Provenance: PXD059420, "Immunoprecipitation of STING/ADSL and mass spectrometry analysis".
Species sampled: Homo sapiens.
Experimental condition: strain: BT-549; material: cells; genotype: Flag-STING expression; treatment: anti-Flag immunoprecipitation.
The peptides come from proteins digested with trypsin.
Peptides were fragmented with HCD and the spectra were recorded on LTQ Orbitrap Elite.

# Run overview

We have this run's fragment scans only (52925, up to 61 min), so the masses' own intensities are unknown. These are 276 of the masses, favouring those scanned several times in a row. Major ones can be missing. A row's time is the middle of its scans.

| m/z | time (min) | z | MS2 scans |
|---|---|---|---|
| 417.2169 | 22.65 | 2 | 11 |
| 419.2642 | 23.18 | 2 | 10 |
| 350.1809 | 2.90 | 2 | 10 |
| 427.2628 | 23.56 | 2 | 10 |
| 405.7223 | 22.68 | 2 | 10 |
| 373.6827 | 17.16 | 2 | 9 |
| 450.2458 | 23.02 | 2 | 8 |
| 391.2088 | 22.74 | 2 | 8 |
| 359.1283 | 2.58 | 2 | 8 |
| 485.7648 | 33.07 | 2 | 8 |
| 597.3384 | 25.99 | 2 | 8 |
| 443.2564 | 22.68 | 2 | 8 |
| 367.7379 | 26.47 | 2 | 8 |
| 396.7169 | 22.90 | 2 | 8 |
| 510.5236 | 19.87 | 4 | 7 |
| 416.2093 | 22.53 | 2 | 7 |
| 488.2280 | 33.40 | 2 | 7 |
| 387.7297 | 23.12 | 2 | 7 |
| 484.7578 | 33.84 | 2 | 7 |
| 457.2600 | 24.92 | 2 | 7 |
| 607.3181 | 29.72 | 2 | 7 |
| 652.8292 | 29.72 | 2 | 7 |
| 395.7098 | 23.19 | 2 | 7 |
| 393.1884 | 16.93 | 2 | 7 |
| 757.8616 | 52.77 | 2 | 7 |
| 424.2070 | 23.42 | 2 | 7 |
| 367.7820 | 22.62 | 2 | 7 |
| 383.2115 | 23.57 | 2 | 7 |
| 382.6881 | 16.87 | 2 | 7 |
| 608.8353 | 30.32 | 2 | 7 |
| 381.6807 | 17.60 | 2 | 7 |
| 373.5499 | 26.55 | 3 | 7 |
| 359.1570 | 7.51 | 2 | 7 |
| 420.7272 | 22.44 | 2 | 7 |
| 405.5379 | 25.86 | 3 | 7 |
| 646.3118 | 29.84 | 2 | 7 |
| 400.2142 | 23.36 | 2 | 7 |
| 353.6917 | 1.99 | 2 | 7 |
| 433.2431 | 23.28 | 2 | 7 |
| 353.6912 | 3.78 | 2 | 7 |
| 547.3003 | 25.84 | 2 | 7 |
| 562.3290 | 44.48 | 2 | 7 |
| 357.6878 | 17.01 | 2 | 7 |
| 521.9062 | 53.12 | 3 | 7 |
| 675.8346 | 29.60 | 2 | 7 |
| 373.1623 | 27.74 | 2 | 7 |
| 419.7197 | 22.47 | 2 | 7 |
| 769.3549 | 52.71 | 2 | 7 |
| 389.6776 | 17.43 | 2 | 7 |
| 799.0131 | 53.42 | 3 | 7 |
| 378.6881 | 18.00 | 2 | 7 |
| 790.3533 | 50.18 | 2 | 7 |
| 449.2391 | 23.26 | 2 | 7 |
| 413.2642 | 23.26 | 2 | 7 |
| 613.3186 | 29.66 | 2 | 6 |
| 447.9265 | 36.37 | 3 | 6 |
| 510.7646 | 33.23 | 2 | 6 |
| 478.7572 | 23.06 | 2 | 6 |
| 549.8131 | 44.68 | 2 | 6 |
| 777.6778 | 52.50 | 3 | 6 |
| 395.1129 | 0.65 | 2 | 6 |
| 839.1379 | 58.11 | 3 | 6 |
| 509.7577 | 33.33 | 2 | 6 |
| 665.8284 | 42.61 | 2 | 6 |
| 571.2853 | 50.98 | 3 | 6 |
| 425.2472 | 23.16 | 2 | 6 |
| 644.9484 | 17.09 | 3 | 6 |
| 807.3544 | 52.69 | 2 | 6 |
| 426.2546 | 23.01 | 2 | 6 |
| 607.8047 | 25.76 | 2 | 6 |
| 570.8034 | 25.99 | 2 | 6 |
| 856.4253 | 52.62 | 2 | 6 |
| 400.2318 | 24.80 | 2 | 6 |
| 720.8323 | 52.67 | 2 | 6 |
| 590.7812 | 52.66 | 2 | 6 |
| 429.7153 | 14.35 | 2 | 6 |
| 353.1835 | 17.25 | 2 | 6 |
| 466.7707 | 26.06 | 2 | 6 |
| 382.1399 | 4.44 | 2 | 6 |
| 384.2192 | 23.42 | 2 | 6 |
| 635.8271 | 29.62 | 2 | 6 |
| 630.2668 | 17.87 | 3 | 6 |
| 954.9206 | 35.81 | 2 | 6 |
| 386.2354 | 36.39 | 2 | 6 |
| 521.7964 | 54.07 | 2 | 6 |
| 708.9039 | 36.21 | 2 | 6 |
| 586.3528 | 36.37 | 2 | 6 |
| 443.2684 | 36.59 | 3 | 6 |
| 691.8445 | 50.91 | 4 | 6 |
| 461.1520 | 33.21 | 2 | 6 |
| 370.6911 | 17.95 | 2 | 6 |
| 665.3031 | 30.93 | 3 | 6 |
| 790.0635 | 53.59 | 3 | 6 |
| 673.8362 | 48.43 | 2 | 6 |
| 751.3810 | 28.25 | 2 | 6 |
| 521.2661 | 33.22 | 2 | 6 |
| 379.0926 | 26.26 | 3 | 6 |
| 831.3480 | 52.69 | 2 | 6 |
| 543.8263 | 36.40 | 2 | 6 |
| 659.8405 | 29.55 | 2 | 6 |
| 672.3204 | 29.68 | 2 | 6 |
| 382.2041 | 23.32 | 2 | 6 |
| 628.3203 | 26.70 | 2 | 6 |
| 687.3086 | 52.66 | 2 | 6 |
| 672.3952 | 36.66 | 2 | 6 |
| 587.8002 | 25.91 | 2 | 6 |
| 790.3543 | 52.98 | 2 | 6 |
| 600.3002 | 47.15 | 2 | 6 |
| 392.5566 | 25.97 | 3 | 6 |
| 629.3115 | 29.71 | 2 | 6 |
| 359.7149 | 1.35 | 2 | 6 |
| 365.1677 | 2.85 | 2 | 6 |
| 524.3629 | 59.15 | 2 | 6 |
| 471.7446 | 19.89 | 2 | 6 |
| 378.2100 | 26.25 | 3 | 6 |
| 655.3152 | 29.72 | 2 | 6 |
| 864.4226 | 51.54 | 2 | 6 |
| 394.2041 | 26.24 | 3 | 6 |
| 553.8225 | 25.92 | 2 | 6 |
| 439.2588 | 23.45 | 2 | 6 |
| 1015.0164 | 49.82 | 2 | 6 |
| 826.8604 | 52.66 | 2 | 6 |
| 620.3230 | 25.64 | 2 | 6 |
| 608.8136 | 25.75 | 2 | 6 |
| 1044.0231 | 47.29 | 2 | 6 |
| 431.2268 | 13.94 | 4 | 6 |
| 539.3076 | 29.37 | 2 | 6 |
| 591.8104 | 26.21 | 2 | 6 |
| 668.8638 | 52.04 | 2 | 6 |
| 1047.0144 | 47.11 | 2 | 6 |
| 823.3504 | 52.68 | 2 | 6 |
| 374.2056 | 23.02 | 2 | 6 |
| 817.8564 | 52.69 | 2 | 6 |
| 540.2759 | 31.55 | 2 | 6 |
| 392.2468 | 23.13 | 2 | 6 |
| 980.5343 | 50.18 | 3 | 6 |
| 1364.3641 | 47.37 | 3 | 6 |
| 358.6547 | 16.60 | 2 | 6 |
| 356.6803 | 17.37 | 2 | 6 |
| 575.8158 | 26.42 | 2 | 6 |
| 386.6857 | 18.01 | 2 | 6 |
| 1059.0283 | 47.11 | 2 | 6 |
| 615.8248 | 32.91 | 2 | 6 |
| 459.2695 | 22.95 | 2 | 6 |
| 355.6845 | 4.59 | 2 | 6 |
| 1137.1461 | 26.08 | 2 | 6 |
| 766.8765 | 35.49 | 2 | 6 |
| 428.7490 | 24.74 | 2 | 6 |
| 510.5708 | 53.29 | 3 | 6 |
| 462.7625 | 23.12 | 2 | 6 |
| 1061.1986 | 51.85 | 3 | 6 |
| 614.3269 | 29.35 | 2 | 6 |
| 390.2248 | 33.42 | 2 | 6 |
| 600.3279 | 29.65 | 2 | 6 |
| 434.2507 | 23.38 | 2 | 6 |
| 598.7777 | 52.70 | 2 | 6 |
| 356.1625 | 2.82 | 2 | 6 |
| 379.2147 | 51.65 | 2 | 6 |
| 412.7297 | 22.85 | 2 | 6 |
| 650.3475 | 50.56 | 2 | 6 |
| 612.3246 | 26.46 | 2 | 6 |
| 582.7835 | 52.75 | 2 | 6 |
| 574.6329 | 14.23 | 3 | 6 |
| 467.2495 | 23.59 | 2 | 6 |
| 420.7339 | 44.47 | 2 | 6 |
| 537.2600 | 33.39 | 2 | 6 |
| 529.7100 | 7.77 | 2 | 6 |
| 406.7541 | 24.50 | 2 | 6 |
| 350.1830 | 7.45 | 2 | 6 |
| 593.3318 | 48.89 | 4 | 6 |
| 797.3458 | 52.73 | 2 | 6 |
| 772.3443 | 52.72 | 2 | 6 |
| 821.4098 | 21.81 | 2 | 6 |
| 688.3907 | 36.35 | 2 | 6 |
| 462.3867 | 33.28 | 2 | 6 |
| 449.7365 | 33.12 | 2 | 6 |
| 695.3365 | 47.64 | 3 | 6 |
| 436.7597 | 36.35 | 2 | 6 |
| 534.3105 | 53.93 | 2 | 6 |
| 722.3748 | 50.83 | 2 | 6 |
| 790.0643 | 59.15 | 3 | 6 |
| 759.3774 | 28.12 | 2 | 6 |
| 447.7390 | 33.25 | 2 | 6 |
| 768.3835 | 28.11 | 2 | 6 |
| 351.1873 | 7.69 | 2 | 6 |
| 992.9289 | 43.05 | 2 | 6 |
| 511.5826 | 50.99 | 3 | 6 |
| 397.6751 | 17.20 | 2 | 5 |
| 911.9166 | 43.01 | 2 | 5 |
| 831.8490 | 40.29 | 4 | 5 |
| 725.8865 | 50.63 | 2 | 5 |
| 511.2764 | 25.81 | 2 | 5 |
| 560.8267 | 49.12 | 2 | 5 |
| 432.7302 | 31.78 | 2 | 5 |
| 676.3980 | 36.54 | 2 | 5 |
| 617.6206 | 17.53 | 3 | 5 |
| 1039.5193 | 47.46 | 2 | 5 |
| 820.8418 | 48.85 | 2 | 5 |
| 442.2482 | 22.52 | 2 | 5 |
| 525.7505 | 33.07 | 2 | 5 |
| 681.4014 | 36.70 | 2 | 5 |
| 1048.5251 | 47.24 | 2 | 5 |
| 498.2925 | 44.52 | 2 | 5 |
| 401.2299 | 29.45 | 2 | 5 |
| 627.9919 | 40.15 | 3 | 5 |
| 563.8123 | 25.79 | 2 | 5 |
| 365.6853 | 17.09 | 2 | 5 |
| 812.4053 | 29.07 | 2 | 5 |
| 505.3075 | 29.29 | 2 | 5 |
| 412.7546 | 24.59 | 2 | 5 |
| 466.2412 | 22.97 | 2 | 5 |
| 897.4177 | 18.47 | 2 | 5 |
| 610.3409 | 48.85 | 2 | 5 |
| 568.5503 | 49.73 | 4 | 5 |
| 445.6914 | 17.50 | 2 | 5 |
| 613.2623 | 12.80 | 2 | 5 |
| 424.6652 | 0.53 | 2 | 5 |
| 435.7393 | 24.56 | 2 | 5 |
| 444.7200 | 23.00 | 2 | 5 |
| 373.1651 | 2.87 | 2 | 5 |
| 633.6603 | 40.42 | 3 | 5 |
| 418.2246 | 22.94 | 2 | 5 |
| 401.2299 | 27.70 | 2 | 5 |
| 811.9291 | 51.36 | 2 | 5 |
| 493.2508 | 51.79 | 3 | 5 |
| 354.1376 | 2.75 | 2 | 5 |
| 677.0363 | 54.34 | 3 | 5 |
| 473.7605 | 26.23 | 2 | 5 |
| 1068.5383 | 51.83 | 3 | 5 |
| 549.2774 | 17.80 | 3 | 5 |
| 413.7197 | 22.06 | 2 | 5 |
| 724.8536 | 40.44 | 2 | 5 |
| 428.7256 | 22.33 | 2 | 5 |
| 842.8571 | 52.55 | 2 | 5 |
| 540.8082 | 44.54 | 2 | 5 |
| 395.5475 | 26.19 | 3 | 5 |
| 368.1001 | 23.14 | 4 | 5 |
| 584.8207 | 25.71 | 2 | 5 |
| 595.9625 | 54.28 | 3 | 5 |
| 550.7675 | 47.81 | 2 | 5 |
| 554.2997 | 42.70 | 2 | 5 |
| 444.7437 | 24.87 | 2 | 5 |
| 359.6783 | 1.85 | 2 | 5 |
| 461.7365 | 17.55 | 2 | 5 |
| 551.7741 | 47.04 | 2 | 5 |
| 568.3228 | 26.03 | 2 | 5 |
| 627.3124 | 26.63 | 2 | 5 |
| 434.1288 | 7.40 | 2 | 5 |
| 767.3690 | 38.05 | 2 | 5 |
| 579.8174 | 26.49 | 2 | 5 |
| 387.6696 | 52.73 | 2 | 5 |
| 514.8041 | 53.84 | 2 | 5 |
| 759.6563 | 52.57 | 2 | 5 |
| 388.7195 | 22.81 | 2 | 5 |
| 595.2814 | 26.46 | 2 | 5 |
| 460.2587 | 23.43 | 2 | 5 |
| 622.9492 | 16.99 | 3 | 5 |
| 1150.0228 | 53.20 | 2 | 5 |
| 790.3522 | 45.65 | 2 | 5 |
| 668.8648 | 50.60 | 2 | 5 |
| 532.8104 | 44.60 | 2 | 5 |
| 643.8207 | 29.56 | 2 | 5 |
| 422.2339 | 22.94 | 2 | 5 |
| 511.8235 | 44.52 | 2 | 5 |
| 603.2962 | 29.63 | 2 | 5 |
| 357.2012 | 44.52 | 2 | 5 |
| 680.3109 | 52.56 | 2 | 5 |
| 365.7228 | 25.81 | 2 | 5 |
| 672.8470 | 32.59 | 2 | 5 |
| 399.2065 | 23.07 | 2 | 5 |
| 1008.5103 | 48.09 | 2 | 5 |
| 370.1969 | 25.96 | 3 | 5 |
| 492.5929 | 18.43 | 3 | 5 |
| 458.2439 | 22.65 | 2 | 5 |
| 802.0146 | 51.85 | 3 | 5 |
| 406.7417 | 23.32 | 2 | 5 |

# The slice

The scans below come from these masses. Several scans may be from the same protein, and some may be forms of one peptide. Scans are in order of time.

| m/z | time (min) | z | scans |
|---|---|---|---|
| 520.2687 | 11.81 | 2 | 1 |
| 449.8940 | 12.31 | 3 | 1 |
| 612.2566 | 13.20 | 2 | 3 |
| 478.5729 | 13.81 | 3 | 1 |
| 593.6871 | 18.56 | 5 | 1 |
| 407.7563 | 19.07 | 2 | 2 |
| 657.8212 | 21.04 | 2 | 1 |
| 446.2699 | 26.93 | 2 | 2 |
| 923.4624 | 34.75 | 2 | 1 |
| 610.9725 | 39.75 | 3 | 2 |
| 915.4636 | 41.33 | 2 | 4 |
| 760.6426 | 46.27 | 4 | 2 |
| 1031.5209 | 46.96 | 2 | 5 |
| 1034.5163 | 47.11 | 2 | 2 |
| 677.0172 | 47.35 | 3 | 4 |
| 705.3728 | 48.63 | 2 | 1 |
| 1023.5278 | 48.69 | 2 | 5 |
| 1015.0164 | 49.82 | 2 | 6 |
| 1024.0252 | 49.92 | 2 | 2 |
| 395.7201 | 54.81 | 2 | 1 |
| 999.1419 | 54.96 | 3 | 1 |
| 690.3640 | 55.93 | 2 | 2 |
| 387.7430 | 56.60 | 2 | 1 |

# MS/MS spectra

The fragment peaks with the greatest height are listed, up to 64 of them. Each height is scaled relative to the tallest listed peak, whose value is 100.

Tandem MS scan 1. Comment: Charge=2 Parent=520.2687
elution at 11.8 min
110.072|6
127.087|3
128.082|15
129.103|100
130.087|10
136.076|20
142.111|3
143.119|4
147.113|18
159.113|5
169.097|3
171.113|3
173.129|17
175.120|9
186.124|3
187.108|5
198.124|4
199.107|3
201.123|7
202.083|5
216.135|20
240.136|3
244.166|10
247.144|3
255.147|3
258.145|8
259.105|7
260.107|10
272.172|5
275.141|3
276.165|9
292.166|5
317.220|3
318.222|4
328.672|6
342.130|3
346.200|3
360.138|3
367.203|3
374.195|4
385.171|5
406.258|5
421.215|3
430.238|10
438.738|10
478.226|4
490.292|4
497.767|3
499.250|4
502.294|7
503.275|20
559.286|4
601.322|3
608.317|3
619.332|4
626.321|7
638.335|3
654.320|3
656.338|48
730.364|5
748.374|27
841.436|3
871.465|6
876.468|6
Assignments:
- 147.113: y1 +K
- 490.292: y4 +TIE
- 619.332: y5 +E
- 748.374: y6 +E
- 876.468: y7 +K
- 438.738: y7++
- 292.166: b2 +YK
- 129.103: y1-H2O
- 130.087: y1-NH3
- 258.145: y2-H2O
- 601.322: y5-H2O
- 730.364: y6-H2O
- 275.141: b2-NH3
- 342.130: int EET-H2O
- 360.138: int EET
- 136.076: imm Y
Possible peptides:
- YKEETIEK, probable, 95%
Source protein: Large ribosomal subunit protein uL24 (RPL26, P61254)

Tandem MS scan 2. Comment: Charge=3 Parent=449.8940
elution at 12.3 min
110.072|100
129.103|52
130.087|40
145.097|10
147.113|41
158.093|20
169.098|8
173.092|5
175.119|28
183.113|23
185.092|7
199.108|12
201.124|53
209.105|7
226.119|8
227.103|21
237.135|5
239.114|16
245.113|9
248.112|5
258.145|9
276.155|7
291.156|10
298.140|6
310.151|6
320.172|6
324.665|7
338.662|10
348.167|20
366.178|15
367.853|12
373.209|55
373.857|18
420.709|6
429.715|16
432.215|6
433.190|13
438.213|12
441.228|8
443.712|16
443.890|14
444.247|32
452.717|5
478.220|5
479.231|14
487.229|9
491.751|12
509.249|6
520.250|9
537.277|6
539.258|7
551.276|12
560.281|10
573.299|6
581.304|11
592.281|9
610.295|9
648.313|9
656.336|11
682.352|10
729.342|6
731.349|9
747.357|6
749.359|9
Assignments:
- 147.113: y1 +K
- 276.155: y2 +E
- 373.209: y3 +P
- 444.247: y4 +A
- 581.304: y5 +H
- 291.156: y5++
- 682.352: y6 +T
- 441.228: y8++ +AQ
- 491.751: y9++ +T
- 560.281: y10++ +H
- 373.857: y10+++
- 366.178: b3 +EVH
- 452.717: b8++
- 129.103: y1-H2O
- 130.087: y1-NH3
- 258.145: y2-H2O
- 551.276: y10-H2O++
- 348.167: b3-H2O
- 520.250: b5-H2O
- 648.313: b6-H2O
- 749.359: b7-H2O
- 443.712: b8-H2O++
- 479.231: b9-H2O++
- 592.281: b11-H2O++
- 201.124: a2
- 443.890: precursor-H2O+++
- 145.097: int TA-CO
- 169.098: int AP
- 173.092: int TA
- 199.108: int PE-CO
- 209.105: int HA
- 227.103: int PE
- 237.135: int VH
- 239.114: int HT
- 298.140: int APE
- 310.151: int HTA
- 438.213: int HTAQ
- 110.072: imm H
Possible peptides:
- EVHTAQTHAPEK, secure, 99%

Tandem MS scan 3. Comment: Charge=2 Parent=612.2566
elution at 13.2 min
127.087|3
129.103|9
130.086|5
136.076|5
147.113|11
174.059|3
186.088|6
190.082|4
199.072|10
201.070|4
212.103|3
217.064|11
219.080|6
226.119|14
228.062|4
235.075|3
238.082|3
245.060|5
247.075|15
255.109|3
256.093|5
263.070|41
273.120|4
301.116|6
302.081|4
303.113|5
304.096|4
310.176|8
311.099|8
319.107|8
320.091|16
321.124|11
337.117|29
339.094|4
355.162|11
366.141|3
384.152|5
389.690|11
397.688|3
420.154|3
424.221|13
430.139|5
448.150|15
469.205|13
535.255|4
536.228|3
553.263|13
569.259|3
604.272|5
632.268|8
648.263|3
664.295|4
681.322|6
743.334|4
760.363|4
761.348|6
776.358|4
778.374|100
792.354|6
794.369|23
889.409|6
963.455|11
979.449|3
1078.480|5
Assignments:
- 147.113: y1 +K
- 310.176: y2 +Y
- 424.221: y3 +N
- 247.075: b2 +MD
- 448.150: b4 +SN
- 129.103: y1-H2O
- 130.086: y1-NH3
- 430.139: b4-H2O
- 219.080: a2
- 420.154: a4
- 136.076: imm Y
Possible peptides:
- MDSNHQSNYK, probable, 90%
Source protein: tRNA (carboxymethyluridine(34)-5-O)-methyltransferase ALKBH8 (ALKBH8, Q96BT7)

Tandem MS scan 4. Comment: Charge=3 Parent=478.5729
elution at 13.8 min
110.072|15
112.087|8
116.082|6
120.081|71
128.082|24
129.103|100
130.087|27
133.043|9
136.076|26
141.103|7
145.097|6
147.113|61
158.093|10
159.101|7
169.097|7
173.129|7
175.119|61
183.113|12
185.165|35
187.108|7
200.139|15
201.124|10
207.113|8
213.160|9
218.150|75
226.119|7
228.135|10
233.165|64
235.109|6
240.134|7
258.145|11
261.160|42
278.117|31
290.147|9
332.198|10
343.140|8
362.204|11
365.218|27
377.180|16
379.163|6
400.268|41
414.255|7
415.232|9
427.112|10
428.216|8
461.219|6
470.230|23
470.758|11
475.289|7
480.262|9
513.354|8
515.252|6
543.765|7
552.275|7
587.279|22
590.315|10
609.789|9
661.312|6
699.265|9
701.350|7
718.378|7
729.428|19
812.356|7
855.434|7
Assignments:
- 147.113: y1 +K
- 362.204: y3 +SQ
- 475.289: y4 +L
- 590.315: y5 +D
- 718.378: y6 +Q
- 855.434: y7 +H
- 428.216: y7++
- 515.252: y9++ +SS
- 543.765: y10++ +G
- 587.279: y11++ +S
- 261.160: b2 +IF
- 129.103: y1-H2O
- 130.087: y1-NH3
- 258.145: y2-NH3
- 701.350: y6-NH3
- 233.165: a2
- 379.163: int FSGS
- 110.072: imm H
- 120.081: imm F
Possible peptides:
- IFSGSSHQDLSQK, secure, 99%
Source protein: Ribose-phosphate pyrophosphokinase 1 (PRPS1, P60891) (or a close relative)

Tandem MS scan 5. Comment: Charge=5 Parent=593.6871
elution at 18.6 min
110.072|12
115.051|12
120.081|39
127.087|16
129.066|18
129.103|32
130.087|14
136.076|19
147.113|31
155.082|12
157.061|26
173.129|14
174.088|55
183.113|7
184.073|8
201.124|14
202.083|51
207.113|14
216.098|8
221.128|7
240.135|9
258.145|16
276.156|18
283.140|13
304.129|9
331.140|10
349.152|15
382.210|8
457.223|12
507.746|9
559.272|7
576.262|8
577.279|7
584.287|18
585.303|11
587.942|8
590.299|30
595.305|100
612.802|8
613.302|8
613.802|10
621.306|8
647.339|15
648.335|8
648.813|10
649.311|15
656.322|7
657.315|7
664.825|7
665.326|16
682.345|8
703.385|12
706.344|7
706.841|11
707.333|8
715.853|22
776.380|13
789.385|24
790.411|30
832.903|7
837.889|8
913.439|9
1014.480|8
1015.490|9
Assignments: no ion series assigned
Possible peptides: not identified

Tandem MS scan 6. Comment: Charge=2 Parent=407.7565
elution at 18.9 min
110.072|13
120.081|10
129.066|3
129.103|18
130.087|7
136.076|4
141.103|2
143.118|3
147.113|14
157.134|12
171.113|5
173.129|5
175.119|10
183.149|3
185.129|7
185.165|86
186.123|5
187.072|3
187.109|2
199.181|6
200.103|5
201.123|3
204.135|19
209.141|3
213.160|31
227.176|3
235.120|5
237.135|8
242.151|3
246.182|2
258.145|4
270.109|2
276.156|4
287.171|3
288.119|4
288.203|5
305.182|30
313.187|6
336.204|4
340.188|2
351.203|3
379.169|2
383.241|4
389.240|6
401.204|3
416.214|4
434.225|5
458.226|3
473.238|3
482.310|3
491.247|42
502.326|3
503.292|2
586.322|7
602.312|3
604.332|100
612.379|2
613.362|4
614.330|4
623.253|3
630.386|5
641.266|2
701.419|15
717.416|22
Assignments:
- 147.113: y1 +K
- 276.156: y2 +E
- 389.240: y3 +I
- 502.326: y4 +L
- 630.386: y5 +Q
- 701.419: y6 +A
- 185.129: b2 +IA
- 313.187: b3 +Q
- 129.103: y1-H2O
- 130.087: y1-NH3
- 258.145: y2-H2O
- 612.379: y5-H2O
- 613.362: y5-NH3
- 157.134: a2
Possible peptides:
- IAQLIEK, probable, 90%
Source protein: Protein CIP2A (CIP2A, Q8TCG1)

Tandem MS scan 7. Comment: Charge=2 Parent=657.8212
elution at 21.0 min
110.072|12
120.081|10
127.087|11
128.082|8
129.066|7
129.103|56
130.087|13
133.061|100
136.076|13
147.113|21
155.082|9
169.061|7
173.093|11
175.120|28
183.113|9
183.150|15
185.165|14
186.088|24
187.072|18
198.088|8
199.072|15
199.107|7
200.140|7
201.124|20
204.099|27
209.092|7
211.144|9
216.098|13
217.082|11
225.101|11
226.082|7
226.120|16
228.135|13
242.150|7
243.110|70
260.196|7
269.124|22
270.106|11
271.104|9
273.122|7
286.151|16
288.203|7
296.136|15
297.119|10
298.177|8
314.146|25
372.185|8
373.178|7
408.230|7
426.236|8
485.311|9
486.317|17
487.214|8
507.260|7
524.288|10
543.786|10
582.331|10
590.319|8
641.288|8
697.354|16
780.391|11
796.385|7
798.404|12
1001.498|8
Assignments:
- 133.061: y1 +N
- 204.099: y2 +A
- 1001.498: y10
- 186.088: b2 +AN
- 243.110: b3 +G
- 314.146: b4 +A
- 524.288: b6 +PI
- 187.072: y2-NH3
- 169.061: b2-NH3
- 225.101: b3-H2O
- 226.082: b3-NH3
- 296.136: b4-H2O
- 297.119: b4-NH3
- 507.260: b6-NH3
- 286.151: a4
- 226.120: int GAP
- 273.122: int SQG
- 298.177: int PIS
- 426.236: int PISQ
Possible peptides:
- ANGAPISQGVDTAN, secure, 99%

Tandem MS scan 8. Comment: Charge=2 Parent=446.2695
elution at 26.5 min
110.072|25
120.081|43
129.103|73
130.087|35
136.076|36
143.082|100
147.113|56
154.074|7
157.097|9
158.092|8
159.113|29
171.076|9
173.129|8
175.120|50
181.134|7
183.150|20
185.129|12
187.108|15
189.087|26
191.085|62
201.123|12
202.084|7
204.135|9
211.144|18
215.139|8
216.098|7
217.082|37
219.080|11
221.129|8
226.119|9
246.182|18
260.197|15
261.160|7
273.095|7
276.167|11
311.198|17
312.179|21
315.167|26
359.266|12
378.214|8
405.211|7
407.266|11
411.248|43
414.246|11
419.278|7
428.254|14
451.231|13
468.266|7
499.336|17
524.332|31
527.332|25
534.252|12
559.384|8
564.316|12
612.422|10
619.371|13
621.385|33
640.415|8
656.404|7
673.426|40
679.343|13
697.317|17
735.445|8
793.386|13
Assignments:
- 147.113: y1 +K
- 260.197: y2 +I
- 407.266: y3 +F
- 202.084: b2 +SN
- 315.167: b3 +L
- 129.103: y1-H2O
- 130.087: y1-NH3
- 673.426: y6-NH3
- 120.081: imm F
Possible peptides:
- SNLGLFIK, favoured, 70%
- SLFGQVLK, outside chance, 5%
The evidence is split between these peptides.
Source protein: Short transient receptor potential channel 5 (TRPC5, Q9UL62), if the peptide is right

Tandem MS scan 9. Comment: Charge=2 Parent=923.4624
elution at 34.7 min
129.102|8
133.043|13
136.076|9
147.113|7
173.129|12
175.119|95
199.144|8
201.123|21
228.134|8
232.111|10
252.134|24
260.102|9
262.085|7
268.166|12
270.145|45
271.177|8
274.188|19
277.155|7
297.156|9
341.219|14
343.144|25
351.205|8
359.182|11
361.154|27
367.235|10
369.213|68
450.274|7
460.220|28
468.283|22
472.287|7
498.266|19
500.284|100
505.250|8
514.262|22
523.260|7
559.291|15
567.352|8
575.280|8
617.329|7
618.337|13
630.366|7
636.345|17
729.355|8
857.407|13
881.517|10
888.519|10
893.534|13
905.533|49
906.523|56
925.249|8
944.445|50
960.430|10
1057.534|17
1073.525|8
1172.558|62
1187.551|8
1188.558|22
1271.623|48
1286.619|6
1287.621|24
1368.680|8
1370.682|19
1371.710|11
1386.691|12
Assignments: no ion series assigned
Possible peptides: unknown

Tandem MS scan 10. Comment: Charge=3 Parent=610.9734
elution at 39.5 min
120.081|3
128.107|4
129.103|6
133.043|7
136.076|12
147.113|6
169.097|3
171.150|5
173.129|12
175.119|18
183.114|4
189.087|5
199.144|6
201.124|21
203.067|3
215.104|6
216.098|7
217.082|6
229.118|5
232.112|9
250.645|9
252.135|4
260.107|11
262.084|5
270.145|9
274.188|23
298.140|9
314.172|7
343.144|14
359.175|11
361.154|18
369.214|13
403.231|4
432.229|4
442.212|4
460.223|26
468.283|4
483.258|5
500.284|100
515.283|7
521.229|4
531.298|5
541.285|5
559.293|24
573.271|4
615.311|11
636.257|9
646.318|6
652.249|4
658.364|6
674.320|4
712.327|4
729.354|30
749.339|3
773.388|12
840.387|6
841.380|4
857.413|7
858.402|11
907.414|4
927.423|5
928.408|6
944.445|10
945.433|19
Assignments:
- 175.119: y1 +R
- 274.188: y2 +V
- 403.231: y3 +E
- 500.284: y4 +P
- 250.645: y4++
- 615.311: y5 +D
- 729.354: y6 +N
- 857.413: y7 +Q
- 944.445: y8 +S
- 201.124: b2 +VT
- 361.154: b3 +C[+57.0215]
- 460.223: b4 +V
- 559.293: b5 +V
- 658.364: b6 +V
- 773.388: b7 +D
- 483.258: y4-NH3
- 712.327: y6-NH3
- 840.387: y7-NH3
- 927.423: y8-NH3
- 183.114: b2-H2O
- 343.144: b3-H2O
- 442.212: b4-H2O
- 541.285: b5-H2O
- 173.129: a2
- 432.229: a4
- 531.298: a5
- 171.150: int VV-CO
- 199.144: int VV
- 215.104: int VD
- 216.098: int SQ
- 229.118: int DI
- 232.112: int C[+57.0215]V-CO
- 260.107: int C[+57.0215]V
- 262.084: int TC[+57.0215]
- 314.172: int VVD
- 359.175: int C[+57.0215]VV
- 133.043: imm C(cam)
Possible peptides:
- VTC[+57.0215]VVVDISQNDPEVR picked at isotope +1, favoured, 70%
- VTC[+57.0215]VVVDISQ[+0.9840]NDPEVR, outside chance, 20%
A deamidated peptide is hard to tell from a heavier isotope of the unmodified one.

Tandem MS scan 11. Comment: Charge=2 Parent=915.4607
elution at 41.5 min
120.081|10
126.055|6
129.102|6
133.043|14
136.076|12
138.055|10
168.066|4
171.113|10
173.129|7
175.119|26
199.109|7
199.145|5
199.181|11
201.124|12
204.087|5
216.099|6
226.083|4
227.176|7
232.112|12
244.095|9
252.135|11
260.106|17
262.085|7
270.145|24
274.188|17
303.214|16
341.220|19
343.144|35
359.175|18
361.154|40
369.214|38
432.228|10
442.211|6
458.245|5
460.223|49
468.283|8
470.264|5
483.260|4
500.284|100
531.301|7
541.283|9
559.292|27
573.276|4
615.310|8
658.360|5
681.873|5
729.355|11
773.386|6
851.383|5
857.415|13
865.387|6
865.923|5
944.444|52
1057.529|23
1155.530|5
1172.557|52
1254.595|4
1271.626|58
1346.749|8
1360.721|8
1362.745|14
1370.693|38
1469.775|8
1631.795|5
Assignments:
- 175.119: y1 +R
- 274.188: y2 +V
- 500.284: y4 +PE
- 615.310: y5 +D
- 729.355: y6 +N
- 857.415: y7 +Q
- 944.444: y8 +S
- 1057.529: y9 +I
- 1172.557: y10 +D
- 1271.626: y11 +V
- 1370.693: y12 +V
- 1469.775: y13 +V
- 865.923: y15++ +TC[+57.0215]
- 201.124: b2 +VT
- 361.154: b3 +C[+57.0215]
- 460.223: b4 +V
- 559.292: b5 +V
- 658.360: b6 +V
- 773.386: b7 +D
- 483.260: y4-NH3
- 1155.530: y10-NH3
- 1254.595: y11-NH3
- 343.144: b3-H2O
- 442.211: b4-H2O
- 541.283: b5-H2O
- 173.129: a2
- 432.228: a4
- 531.301: a5
- 199.145: int VV
- 216.099: int SQ
- 232.112: int C[+57.0215]V-CO
- 260.106: int C[+57.0215]V
- 262.085: int TC[+57.0215]
- 359.175: int C[+57.0215]VV
- 458.245: int C[+57.0215]VVV
- 133.043: imm C(cam)
Possible peptides:
- VTC[+57.0215]VVVDISQNDPEVR, secure, 99%

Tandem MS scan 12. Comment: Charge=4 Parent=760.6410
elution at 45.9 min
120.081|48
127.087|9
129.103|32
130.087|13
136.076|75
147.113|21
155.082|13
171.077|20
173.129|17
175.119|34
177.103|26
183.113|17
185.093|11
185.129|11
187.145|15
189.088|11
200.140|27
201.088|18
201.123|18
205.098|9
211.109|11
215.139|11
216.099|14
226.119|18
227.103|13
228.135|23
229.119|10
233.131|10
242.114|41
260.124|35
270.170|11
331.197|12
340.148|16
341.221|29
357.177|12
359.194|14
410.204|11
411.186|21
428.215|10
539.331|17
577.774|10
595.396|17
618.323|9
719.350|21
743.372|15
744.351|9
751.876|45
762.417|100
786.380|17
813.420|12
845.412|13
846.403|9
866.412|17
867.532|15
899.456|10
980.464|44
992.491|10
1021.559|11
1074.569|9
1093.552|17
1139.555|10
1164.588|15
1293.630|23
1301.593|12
Assignments:
- 147.113: y1 +K
- 813.420: y16++
- 786.380: b8
- 899.456: b9 +L
- 1301.593: b13
- 743.372: b15++ +LA
- 129.103: y1-H2O
- 130.087: y1-NH3
- 127.087: b2-NH3++
- 577.774: b12-H2O++
Possible peptides:
- RLEASDGGLDSAELAAELGM[+15.9949]EHQAVVGAVK, outside chance, 30%
- RLEASDGGLDSAELAAELGMEH[+15.9949]QAVVGAVK, outside chance, 5%
Same sequence; the site is what is uncertain.
Source protein: Phenylalanine--tRNA ligase alpha subunit (FARSA, Q9Y285), if the peptide is right

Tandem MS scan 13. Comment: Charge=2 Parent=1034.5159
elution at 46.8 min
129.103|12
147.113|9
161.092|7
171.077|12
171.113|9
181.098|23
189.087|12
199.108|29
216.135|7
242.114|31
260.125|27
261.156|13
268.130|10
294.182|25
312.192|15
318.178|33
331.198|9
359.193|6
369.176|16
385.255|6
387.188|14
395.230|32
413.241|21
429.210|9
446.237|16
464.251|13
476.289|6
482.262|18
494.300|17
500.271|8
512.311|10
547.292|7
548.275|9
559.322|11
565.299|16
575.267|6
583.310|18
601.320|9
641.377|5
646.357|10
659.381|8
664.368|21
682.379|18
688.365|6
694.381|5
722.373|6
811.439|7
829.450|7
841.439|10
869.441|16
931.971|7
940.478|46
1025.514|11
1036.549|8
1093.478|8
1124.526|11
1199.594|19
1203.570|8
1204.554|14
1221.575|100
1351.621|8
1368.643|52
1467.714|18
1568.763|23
Assignments:
- 147.113: y1 +K
- 261.156: y2 +N
- 318.178: y3 +G
- 446.237: y4 +Q
- 559.322: y5 +L
- 688.365: y6 +E
- 1124.526: y10
- 1221.575: y11 +P
- 1368.643: y12 +F
- 1467.714: y13 +V
- 1568.763: y14 +T
- 940.478: y17++ +PTL
- 189.087: b2 +ST
- 387.188: b4 +PT
- 500.271: b5 +L
- 601.320: b6 +T
- 129.103: y1-H2O
- 429.210: y4-NH3
- 1203.570: y11-H2O
- 1204.554: y11-NH3
- 1351.621: y12-NH3
- 931.971: y17-NH3++
- 171.077: b2-H2O
- 268.130: b3-H2O
- 369.176: b4-H2O
- 482.262: b5-H2O
- 583.310: b6-H2O
- 682.379: b7-H2O
- 829.450: b8-H2O
- 161.092: a2
- 359.193: a4
- 1025.514: precursor-H2O++
- 171.113: int TP-CO
- 181.098: int TP-H2O
- 199.108: int TP
- 294.182: int PTL-H2O
- 312.192: int PTL
- 413.241: int TPTL
- 512.311: int PTLTV
- 659.381: int PTLTVF
Possible peptides:
- STPTLTVFPPSTEELQGNK with a sodium ion in place of a proton (+21.982 Da); the site is not settled, probable, 90%

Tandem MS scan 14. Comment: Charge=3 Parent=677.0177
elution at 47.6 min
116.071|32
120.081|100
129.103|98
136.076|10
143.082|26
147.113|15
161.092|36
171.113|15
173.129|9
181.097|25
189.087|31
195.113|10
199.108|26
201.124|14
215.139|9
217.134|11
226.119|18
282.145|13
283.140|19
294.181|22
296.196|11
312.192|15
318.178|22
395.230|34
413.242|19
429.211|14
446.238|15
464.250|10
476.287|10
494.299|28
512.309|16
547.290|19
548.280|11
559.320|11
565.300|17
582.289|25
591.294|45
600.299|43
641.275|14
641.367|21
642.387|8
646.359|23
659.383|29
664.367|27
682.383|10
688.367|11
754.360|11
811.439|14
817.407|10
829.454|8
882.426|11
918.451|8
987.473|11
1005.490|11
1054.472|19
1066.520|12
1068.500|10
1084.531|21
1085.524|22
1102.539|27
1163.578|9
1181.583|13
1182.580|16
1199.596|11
Assignments: no ion series assigned
Possible peptides: no peptide assigned

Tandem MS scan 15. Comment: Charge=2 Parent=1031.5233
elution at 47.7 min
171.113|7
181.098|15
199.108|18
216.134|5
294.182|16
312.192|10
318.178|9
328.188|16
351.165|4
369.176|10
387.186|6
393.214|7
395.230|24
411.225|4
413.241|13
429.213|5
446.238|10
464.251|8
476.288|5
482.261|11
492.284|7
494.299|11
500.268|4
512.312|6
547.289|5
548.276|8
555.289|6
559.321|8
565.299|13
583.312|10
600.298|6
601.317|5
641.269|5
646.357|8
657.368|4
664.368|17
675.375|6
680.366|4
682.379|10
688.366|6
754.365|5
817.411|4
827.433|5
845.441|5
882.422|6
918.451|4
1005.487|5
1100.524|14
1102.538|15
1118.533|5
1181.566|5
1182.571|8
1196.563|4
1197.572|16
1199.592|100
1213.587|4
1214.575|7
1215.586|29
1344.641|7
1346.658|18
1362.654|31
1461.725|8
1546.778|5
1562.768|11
Assignments: no ion series assigned
Possible peptides: no reliable match

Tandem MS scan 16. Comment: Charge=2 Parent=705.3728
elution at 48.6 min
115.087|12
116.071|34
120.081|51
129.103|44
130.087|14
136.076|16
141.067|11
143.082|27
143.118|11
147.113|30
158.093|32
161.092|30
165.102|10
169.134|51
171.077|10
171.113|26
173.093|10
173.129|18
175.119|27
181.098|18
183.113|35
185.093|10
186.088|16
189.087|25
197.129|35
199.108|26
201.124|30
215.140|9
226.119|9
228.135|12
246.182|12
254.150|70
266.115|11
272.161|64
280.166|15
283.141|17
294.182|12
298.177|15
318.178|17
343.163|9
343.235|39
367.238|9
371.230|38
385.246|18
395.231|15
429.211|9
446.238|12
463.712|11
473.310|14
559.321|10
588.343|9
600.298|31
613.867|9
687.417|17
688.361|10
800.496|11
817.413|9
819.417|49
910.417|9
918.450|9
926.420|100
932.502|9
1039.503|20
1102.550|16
Assignments:
- 175.119: y1 +R
- 926.420: y7
- 463.712: y7++
- 1039.503: y8 +I
- 201.124: b2 +VT
- 272.161: b3 +A
- 371.230: b4 +V
- 158.093: y1-NH3
- 183.113: b2-H2O
- 254.150: b3-H2O
- 173.129: a2
- 343.235: a4
- 385.246: int TAVI
- 120.081: imm F
- 136.076: imm Y
Possible peptides:
- VTAVIP[+15.9949]C[+57.0215]FPYAR, outside chance, 20%
- VTAVIPC[+57.0215]FP[+15.9949]YAR, outside chance, 20%
Same sequence; the site is what is uncertain.
Source protein: Ribose-phosphate pyrophosphokinase 1 (PRPS1, P60891) (or a close relative), if the peptide is right

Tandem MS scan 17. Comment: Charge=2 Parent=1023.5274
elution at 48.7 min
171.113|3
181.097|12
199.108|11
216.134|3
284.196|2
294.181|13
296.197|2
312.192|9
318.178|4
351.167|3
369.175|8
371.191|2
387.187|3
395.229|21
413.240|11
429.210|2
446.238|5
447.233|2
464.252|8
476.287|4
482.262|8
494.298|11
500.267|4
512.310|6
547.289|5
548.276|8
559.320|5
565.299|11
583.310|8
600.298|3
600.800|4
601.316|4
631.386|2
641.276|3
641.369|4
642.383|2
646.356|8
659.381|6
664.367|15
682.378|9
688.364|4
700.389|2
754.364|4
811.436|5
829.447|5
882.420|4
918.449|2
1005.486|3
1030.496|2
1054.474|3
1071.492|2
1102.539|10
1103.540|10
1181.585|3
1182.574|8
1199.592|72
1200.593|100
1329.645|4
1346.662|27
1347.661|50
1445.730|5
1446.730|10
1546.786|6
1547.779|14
Against scan 13, the neutral mass is about 21.98 Da lighter. The peaks in common include that scan's b4, b5, b6, y3, y4, y5 and y6. Moved by the same mass: that scan's y10 to 1102.539, y11 to 1199.592, y12 to 1346.662, y13 to 1445.730, y14 to 1546.786.
Assignments:
- 318.178: y3 +GNK
- 446.238: y4 +Q
- 559.320: y5 +L
- 688.364: y6 +E
- 918.449: y8 +TE
- 1005.486: y9 +S
- 1102.539: y10 +P
- 1199.592: y11 +P
- 600.298: y11++
- 1346.662: y12 +F
- 1445.730: y13 +V
- 1546.786: y14 +T
- 387.187: b4
- 500.267: b5 +L
- 601.316: b6 +T
- 700.389: b7 +V
- 429.210: y4-NH3
- 1181.585: y11-H2O
- 1182.574: y11-NH3
- 1329.645: y12-NH3
- 369.175: b4-H2O
- 482.262: b5-H2O
- 583.310: b6-H2O
- 682.378: b7-H2O
- 829.447: b8-H2O
- 294.181: int PTL-H2O
- 312.192: int PTL
- 371.191: int ELQ
- 413.240: int TPTL
- 512.310: int PTLTV
- 641.276: int PPSTEE
- 659.381: int PTLTVF
- 600.800: y11++ 13C
- 1103.540: y10 13C
- 1200.593: y11 13C
Possible peptides:
- STPTLTVFPPSTEELQGNK, secure, 99%

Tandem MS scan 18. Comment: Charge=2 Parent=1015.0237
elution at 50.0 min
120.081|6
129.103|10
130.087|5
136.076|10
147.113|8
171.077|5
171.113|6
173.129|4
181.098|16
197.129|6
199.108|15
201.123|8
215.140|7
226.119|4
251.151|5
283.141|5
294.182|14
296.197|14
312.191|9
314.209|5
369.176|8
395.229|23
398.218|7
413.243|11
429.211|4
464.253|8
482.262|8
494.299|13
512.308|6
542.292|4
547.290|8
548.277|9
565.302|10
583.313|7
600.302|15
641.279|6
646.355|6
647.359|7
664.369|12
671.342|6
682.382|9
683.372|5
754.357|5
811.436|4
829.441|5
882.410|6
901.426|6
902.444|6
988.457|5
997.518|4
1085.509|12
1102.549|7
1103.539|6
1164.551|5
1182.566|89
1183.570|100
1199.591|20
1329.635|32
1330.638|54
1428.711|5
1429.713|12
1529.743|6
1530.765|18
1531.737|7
Assignments: no ion series assigned
Possible peptides: no peptide assigned

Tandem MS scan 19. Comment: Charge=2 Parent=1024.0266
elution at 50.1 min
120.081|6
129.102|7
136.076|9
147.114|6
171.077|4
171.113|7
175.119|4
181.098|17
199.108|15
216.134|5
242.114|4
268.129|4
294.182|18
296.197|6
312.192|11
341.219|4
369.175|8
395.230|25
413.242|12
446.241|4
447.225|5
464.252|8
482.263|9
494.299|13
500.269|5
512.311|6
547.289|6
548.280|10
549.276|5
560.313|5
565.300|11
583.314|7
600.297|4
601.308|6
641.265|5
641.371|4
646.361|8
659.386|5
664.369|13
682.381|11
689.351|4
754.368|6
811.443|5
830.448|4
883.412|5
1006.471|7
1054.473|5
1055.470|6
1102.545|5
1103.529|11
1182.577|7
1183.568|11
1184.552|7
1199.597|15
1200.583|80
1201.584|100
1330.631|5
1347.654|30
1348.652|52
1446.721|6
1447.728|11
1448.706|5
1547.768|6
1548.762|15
Relative to scan 17, this peptide measures about 1.00 Da heavier. The peaks in common include scan 17's b5. Shifted by that mass: scan 17's y4 to 447.225, y5 to 560.313, y6 to 689.351, y9 to 1006.471, y10 to 1103.529.
Assignments:
- 147.114: y1 +K
- 447.225: y4 +QGN[+0.9840]
- 560.313: y5 +L
- 689.351: y6 +E
- 1006.471: y9 +STE
- 1103.529: y10 +P
- 1200.583: y11 +P
- 1347.654: y12 +F
- 1446.721: y13 +V
- 1547.768: y14 +T
- 500.269: b5
- 129.102: y1-H2O
- 1182.577: y11-H2O
- 1330.631: y12-NH3
- 171.077: b2-H2O
- 268.129: b3-H2O
- 369.175: b4-H2O
- 482.263: b5-H2O
- 583.314: b6-H2O
- 682.381: b7-H2O
- 294.182: int PTL-H2O
- 312.192: int PTL
- 413.242: int TPTL
- 512.311: int PTLTV
- 659.386: int PTLTVF
- 120.081: imm F
- 1201.584: y11 13C
Possible peptides:
- STPTLTVFPPSTEELQGN[+0.9840]K, favoured, 65%
- STPTLTVFPPSTEELQ[+0.9840]GNK, outside chance, 20%
Same sequence; the site is what is uncertain.

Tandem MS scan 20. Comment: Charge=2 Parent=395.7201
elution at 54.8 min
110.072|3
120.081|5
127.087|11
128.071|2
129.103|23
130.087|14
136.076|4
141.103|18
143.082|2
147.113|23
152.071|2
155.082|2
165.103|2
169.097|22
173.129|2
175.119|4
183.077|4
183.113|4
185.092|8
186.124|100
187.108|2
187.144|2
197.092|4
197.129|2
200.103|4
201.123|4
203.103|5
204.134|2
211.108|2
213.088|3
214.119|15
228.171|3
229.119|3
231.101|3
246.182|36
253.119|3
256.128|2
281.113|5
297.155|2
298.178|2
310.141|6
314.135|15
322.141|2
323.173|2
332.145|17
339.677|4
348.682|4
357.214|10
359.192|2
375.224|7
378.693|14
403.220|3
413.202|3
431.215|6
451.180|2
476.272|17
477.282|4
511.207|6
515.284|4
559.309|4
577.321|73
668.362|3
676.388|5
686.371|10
Assignments:
- 147.113: y1 +K
- 246.182: y2 +V
- 375.224: y3 +E
- 476.272: y4 +T
- 577.321: y5 +T
- 676.388: y6 +V
- 214.119: b2 +NV
- 129.103: y1-H2O
- 130.087: y1-NH3
- 228.171: y2-H2O
- 357.214: y3-H2O
- 559.309: y5-H2O
- 197.092: b2-NH3
- 297.155: b3-H2O
- 186.124: a2
- 173.129: int VT-CO
- 183.113: int VT-H2O
- 185.092: int TT-H2O
- 201.123: int VT
- 203.103: int TT
- 211.108: int EV-H2O
- 229.119: int EV
- 314.135: int TTE-H2O
- 332.145: int TTE
- 431.215: int VTTE
Possible peptides:
- NVTTEVK, secure, 99%
Source protein: Elongation factor 1-alpha 1 (EEF1A1, P68104) (or a close relative)

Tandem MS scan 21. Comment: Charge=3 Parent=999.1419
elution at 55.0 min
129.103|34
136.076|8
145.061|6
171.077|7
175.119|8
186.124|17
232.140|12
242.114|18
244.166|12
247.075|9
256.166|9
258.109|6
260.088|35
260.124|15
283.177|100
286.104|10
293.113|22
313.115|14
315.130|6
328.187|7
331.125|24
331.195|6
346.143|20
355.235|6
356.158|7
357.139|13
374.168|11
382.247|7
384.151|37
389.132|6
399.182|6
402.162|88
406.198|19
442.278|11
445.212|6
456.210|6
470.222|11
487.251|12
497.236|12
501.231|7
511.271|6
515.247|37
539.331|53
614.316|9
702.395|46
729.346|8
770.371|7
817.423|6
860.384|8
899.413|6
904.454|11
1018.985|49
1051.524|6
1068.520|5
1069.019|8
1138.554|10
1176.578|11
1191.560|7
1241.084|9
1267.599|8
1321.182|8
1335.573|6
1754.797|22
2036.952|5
Assignments:
- 175.119: y1 +R
- 232.140: y2 +G
- 442.278: y4 +PL
- 539.331: y5 +P
- 702.395: y6 +Y
- 817.423: y7 +D
- 904.454: y8 +S
- 1051.524: y9 +F
- 1138.554: y10 +S
- 1267.599: y11 +E
- 1754.797: y15
- 2036.952: y18 +PGK
- 1018.985: y18++
- 1068.520: y19++ +V
- 1191.560: y21++ +DM
- 1241.084: y22++ +V
- 145.061: b2 +SG
- 260.088: b3 +D
- 331.125: b4 +A
- 402.162: b5 +A
- 515.247: b6 +I
- 614.316: b7 +V
- 729.346: b8 +D
- 860.384: b9 +M
- 313.115: b4-H2O
- 384.151: b5-H2O
- 497.236: b6-H2O
- 374.168: a5
- 487.251: a6
- 186.124: int GK
- 247.075: int DM
- 256.166: int AAI
- 258.109: int DAA
- 283.177: int PGK
- 315.130: int GDAA
- 328.187: int IVD
- 346.143: int VDM
- 355.235: int AAIV
- 382.247: int VPGK
- 389.132: int PMC[+57.0215]
- 445.212: int VDMV
- 511.271: int PGKPM
- 136.076: imm Y
- 1069.019: y19++ 13C
Possible peptides:
- SGDAAIVDMVPGKPMC[+57.0215]VESFSDYPPLGR, secure, 99%
Source protein: Elongation factor 1-alpha 1 (EEF1A1, P68104) (or a close relative)

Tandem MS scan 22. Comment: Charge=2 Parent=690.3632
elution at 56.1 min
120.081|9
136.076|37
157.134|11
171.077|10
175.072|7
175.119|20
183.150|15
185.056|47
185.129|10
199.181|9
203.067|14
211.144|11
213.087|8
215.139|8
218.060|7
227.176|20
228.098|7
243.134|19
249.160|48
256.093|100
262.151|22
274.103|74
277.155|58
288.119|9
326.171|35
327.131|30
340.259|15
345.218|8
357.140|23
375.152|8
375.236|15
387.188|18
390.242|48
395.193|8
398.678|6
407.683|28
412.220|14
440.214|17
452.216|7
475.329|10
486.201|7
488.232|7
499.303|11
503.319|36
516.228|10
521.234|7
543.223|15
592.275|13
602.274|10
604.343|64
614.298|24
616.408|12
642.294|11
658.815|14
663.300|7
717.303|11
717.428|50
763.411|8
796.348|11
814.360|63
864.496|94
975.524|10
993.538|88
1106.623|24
Assignments:
- 175.119: y1 +R
- 262.151: y2 +S
- 375.236: y3 +L
- 604.343: y5 +TQ
- 717.428: y6 +L
- 864.496: y7 +F
- 993.538: y8 +E
- 1106.623: y9 +L
- 203.067: b2 +DS
- 274.103: b3 +A
- 387.188: b4 +L
- 516.228: b5 +E
- 663.300: b6 +F
- 975.524: y8-H2O
- 185.056: b2-H2O
- 256.093: b3-H2O
- 175.072: a2
- 157.134: int AL-CO
- 185.129: int AL
- 215.139: int LT
- 243.134: int LE
- 120.081: imm F
Possible peptides:
- DSALEFLTQLSR, secure, 99%
Source protein: Integrator complex assembly factor BRAT1 (BRAT1, Q6PJG6)

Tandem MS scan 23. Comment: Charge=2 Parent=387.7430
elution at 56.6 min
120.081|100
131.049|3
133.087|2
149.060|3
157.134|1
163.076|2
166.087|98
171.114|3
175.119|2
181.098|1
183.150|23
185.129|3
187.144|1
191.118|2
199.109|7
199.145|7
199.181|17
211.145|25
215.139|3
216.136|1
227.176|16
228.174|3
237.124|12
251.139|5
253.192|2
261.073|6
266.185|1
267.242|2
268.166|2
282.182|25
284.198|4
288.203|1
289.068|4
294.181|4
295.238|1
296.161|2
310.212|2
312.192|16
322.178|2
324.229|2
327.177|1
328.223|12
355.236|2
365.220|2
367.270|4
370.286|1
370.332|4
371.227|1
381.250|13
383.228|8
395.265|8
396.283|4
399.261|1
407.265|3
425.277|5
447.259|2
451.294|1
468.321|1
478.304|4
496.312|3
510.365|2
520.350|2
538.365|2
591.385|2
Assignments:
- 166.087: y1 +F
- 237.124: y2 +A
- 447.259: y4 +PL
- 227.176: b2 +LI
- 328.223: b3 +T
- 425.277: b4 +P
- 538.365: b5 +L
- 310.212: b3-H2O
- 407.265: b4-H2O
- 520.350: b5-H2O
- 591.385: b6-H2O
- 199.181: a2
- 510.365: a5
- 157.134: int LA-CO
- 171.114: int TP-CO
- 181.098: int TP-H2O
- 183.150: int PL-CO
- 185.129: int LA
- 187.144: int IT-CO
- 199.109: int TP
- 211.145: int PL
- 215.139: int IT
- 282.182: int PLA
- 294.181: int ITP-H2O
- 312.192: int ITP
- 383.228: int TPLA
- 120.081: imm F
Possible peptides:
- LITPLAF, probable, 90%
Source protein: Protein CIP2A (CIP2A, Q8TCG1)

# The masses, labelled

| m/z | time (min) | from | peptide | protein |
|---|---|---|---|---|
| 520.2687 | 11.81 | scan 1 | YKEETIEK | RPL26 |
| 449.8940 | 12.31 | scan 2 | EVHTAQTHAPEK | - |
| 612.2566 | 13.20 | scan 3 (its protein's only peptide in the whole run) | MDSNHQSNYK | ALKBH8 (rests on one peptide) |
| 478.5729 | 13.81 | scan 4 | IFSGSSHQDLSQK | PRPS1 (or a close relative) |
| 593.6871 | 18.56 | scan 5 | unassigned | - |
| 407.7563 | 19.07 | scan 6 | IAQLIEK | CIP2A |
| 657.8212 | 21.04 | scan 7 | ANGAPISQGVDTAN | - |
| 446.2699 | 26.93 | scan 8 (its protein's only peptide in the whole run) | SNLGLFIK (uncertain) | TRPC5, if the peptide is right (rests on one peptide) |
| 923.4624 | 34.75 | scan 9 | unassigned | - |
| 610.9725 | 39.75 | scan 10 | VTC[+57.0215]VVVDISQNDPEVR picked at isotope +1 (uncertain) | - |
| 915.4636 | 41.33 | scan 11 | VTC[+57.0215]VVVDISQNDPEVR | - |
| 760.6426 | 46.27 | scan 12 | RLEASDGGLDSAELAAELGM[+15.9949]EHQAVVGAVK (only a guess) | FARSA, if the peptide is right |
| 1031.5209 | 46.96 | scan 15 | unassigned | - |
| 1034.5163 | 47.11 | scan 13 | STPTLTVFPPSTEELQGNK with a sodium ion in place of a proton (+21.982 Da) (unlocalised) | - |
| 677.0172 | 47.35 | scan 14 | unassigned | - |
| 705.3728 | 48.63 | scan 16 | VTAVIP[+15.9949]C[+57.0215]FPYAR (only a guess) | PRPS1 (or a close relative), if the peptide is right |
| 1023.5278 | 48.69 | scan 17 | STPTLTVFPPSTEELQGNK | - |
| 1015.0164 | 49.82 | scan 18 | unassigned | - |
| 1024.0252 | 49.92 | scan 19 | STPTLTVFPPSTEELQGN[+0.9840]K (site uncertain) | - |
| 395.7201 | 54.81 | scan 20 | NVTTEVK | EEF1A1 (or a close relative) |
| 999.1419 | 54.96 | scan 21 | SGDAAIVDMVPGKPMC[+57.0215]VESFSDYPPLGR | EEF1A1 (or a close relative) |
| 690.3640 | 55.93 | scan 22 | DSALEFLTQLSR | BRAT1 |
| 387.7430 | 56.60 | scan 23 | LITPLAF | CIP2A |

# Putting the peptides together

- Scans 6 and 23: 2 peptides of Protein CIP2A (CIP2A, Q8TCG1). These scans cover residues 509-515 and 777-783 of its 905 residues.
- Scans 20 and 21: 2 peptides of Elongation factor 1-alpha 1 (EEF1A1, P68104). These scans cover residues 284-290 and 396-423 of its 462 residues. Each could also come from a close relative.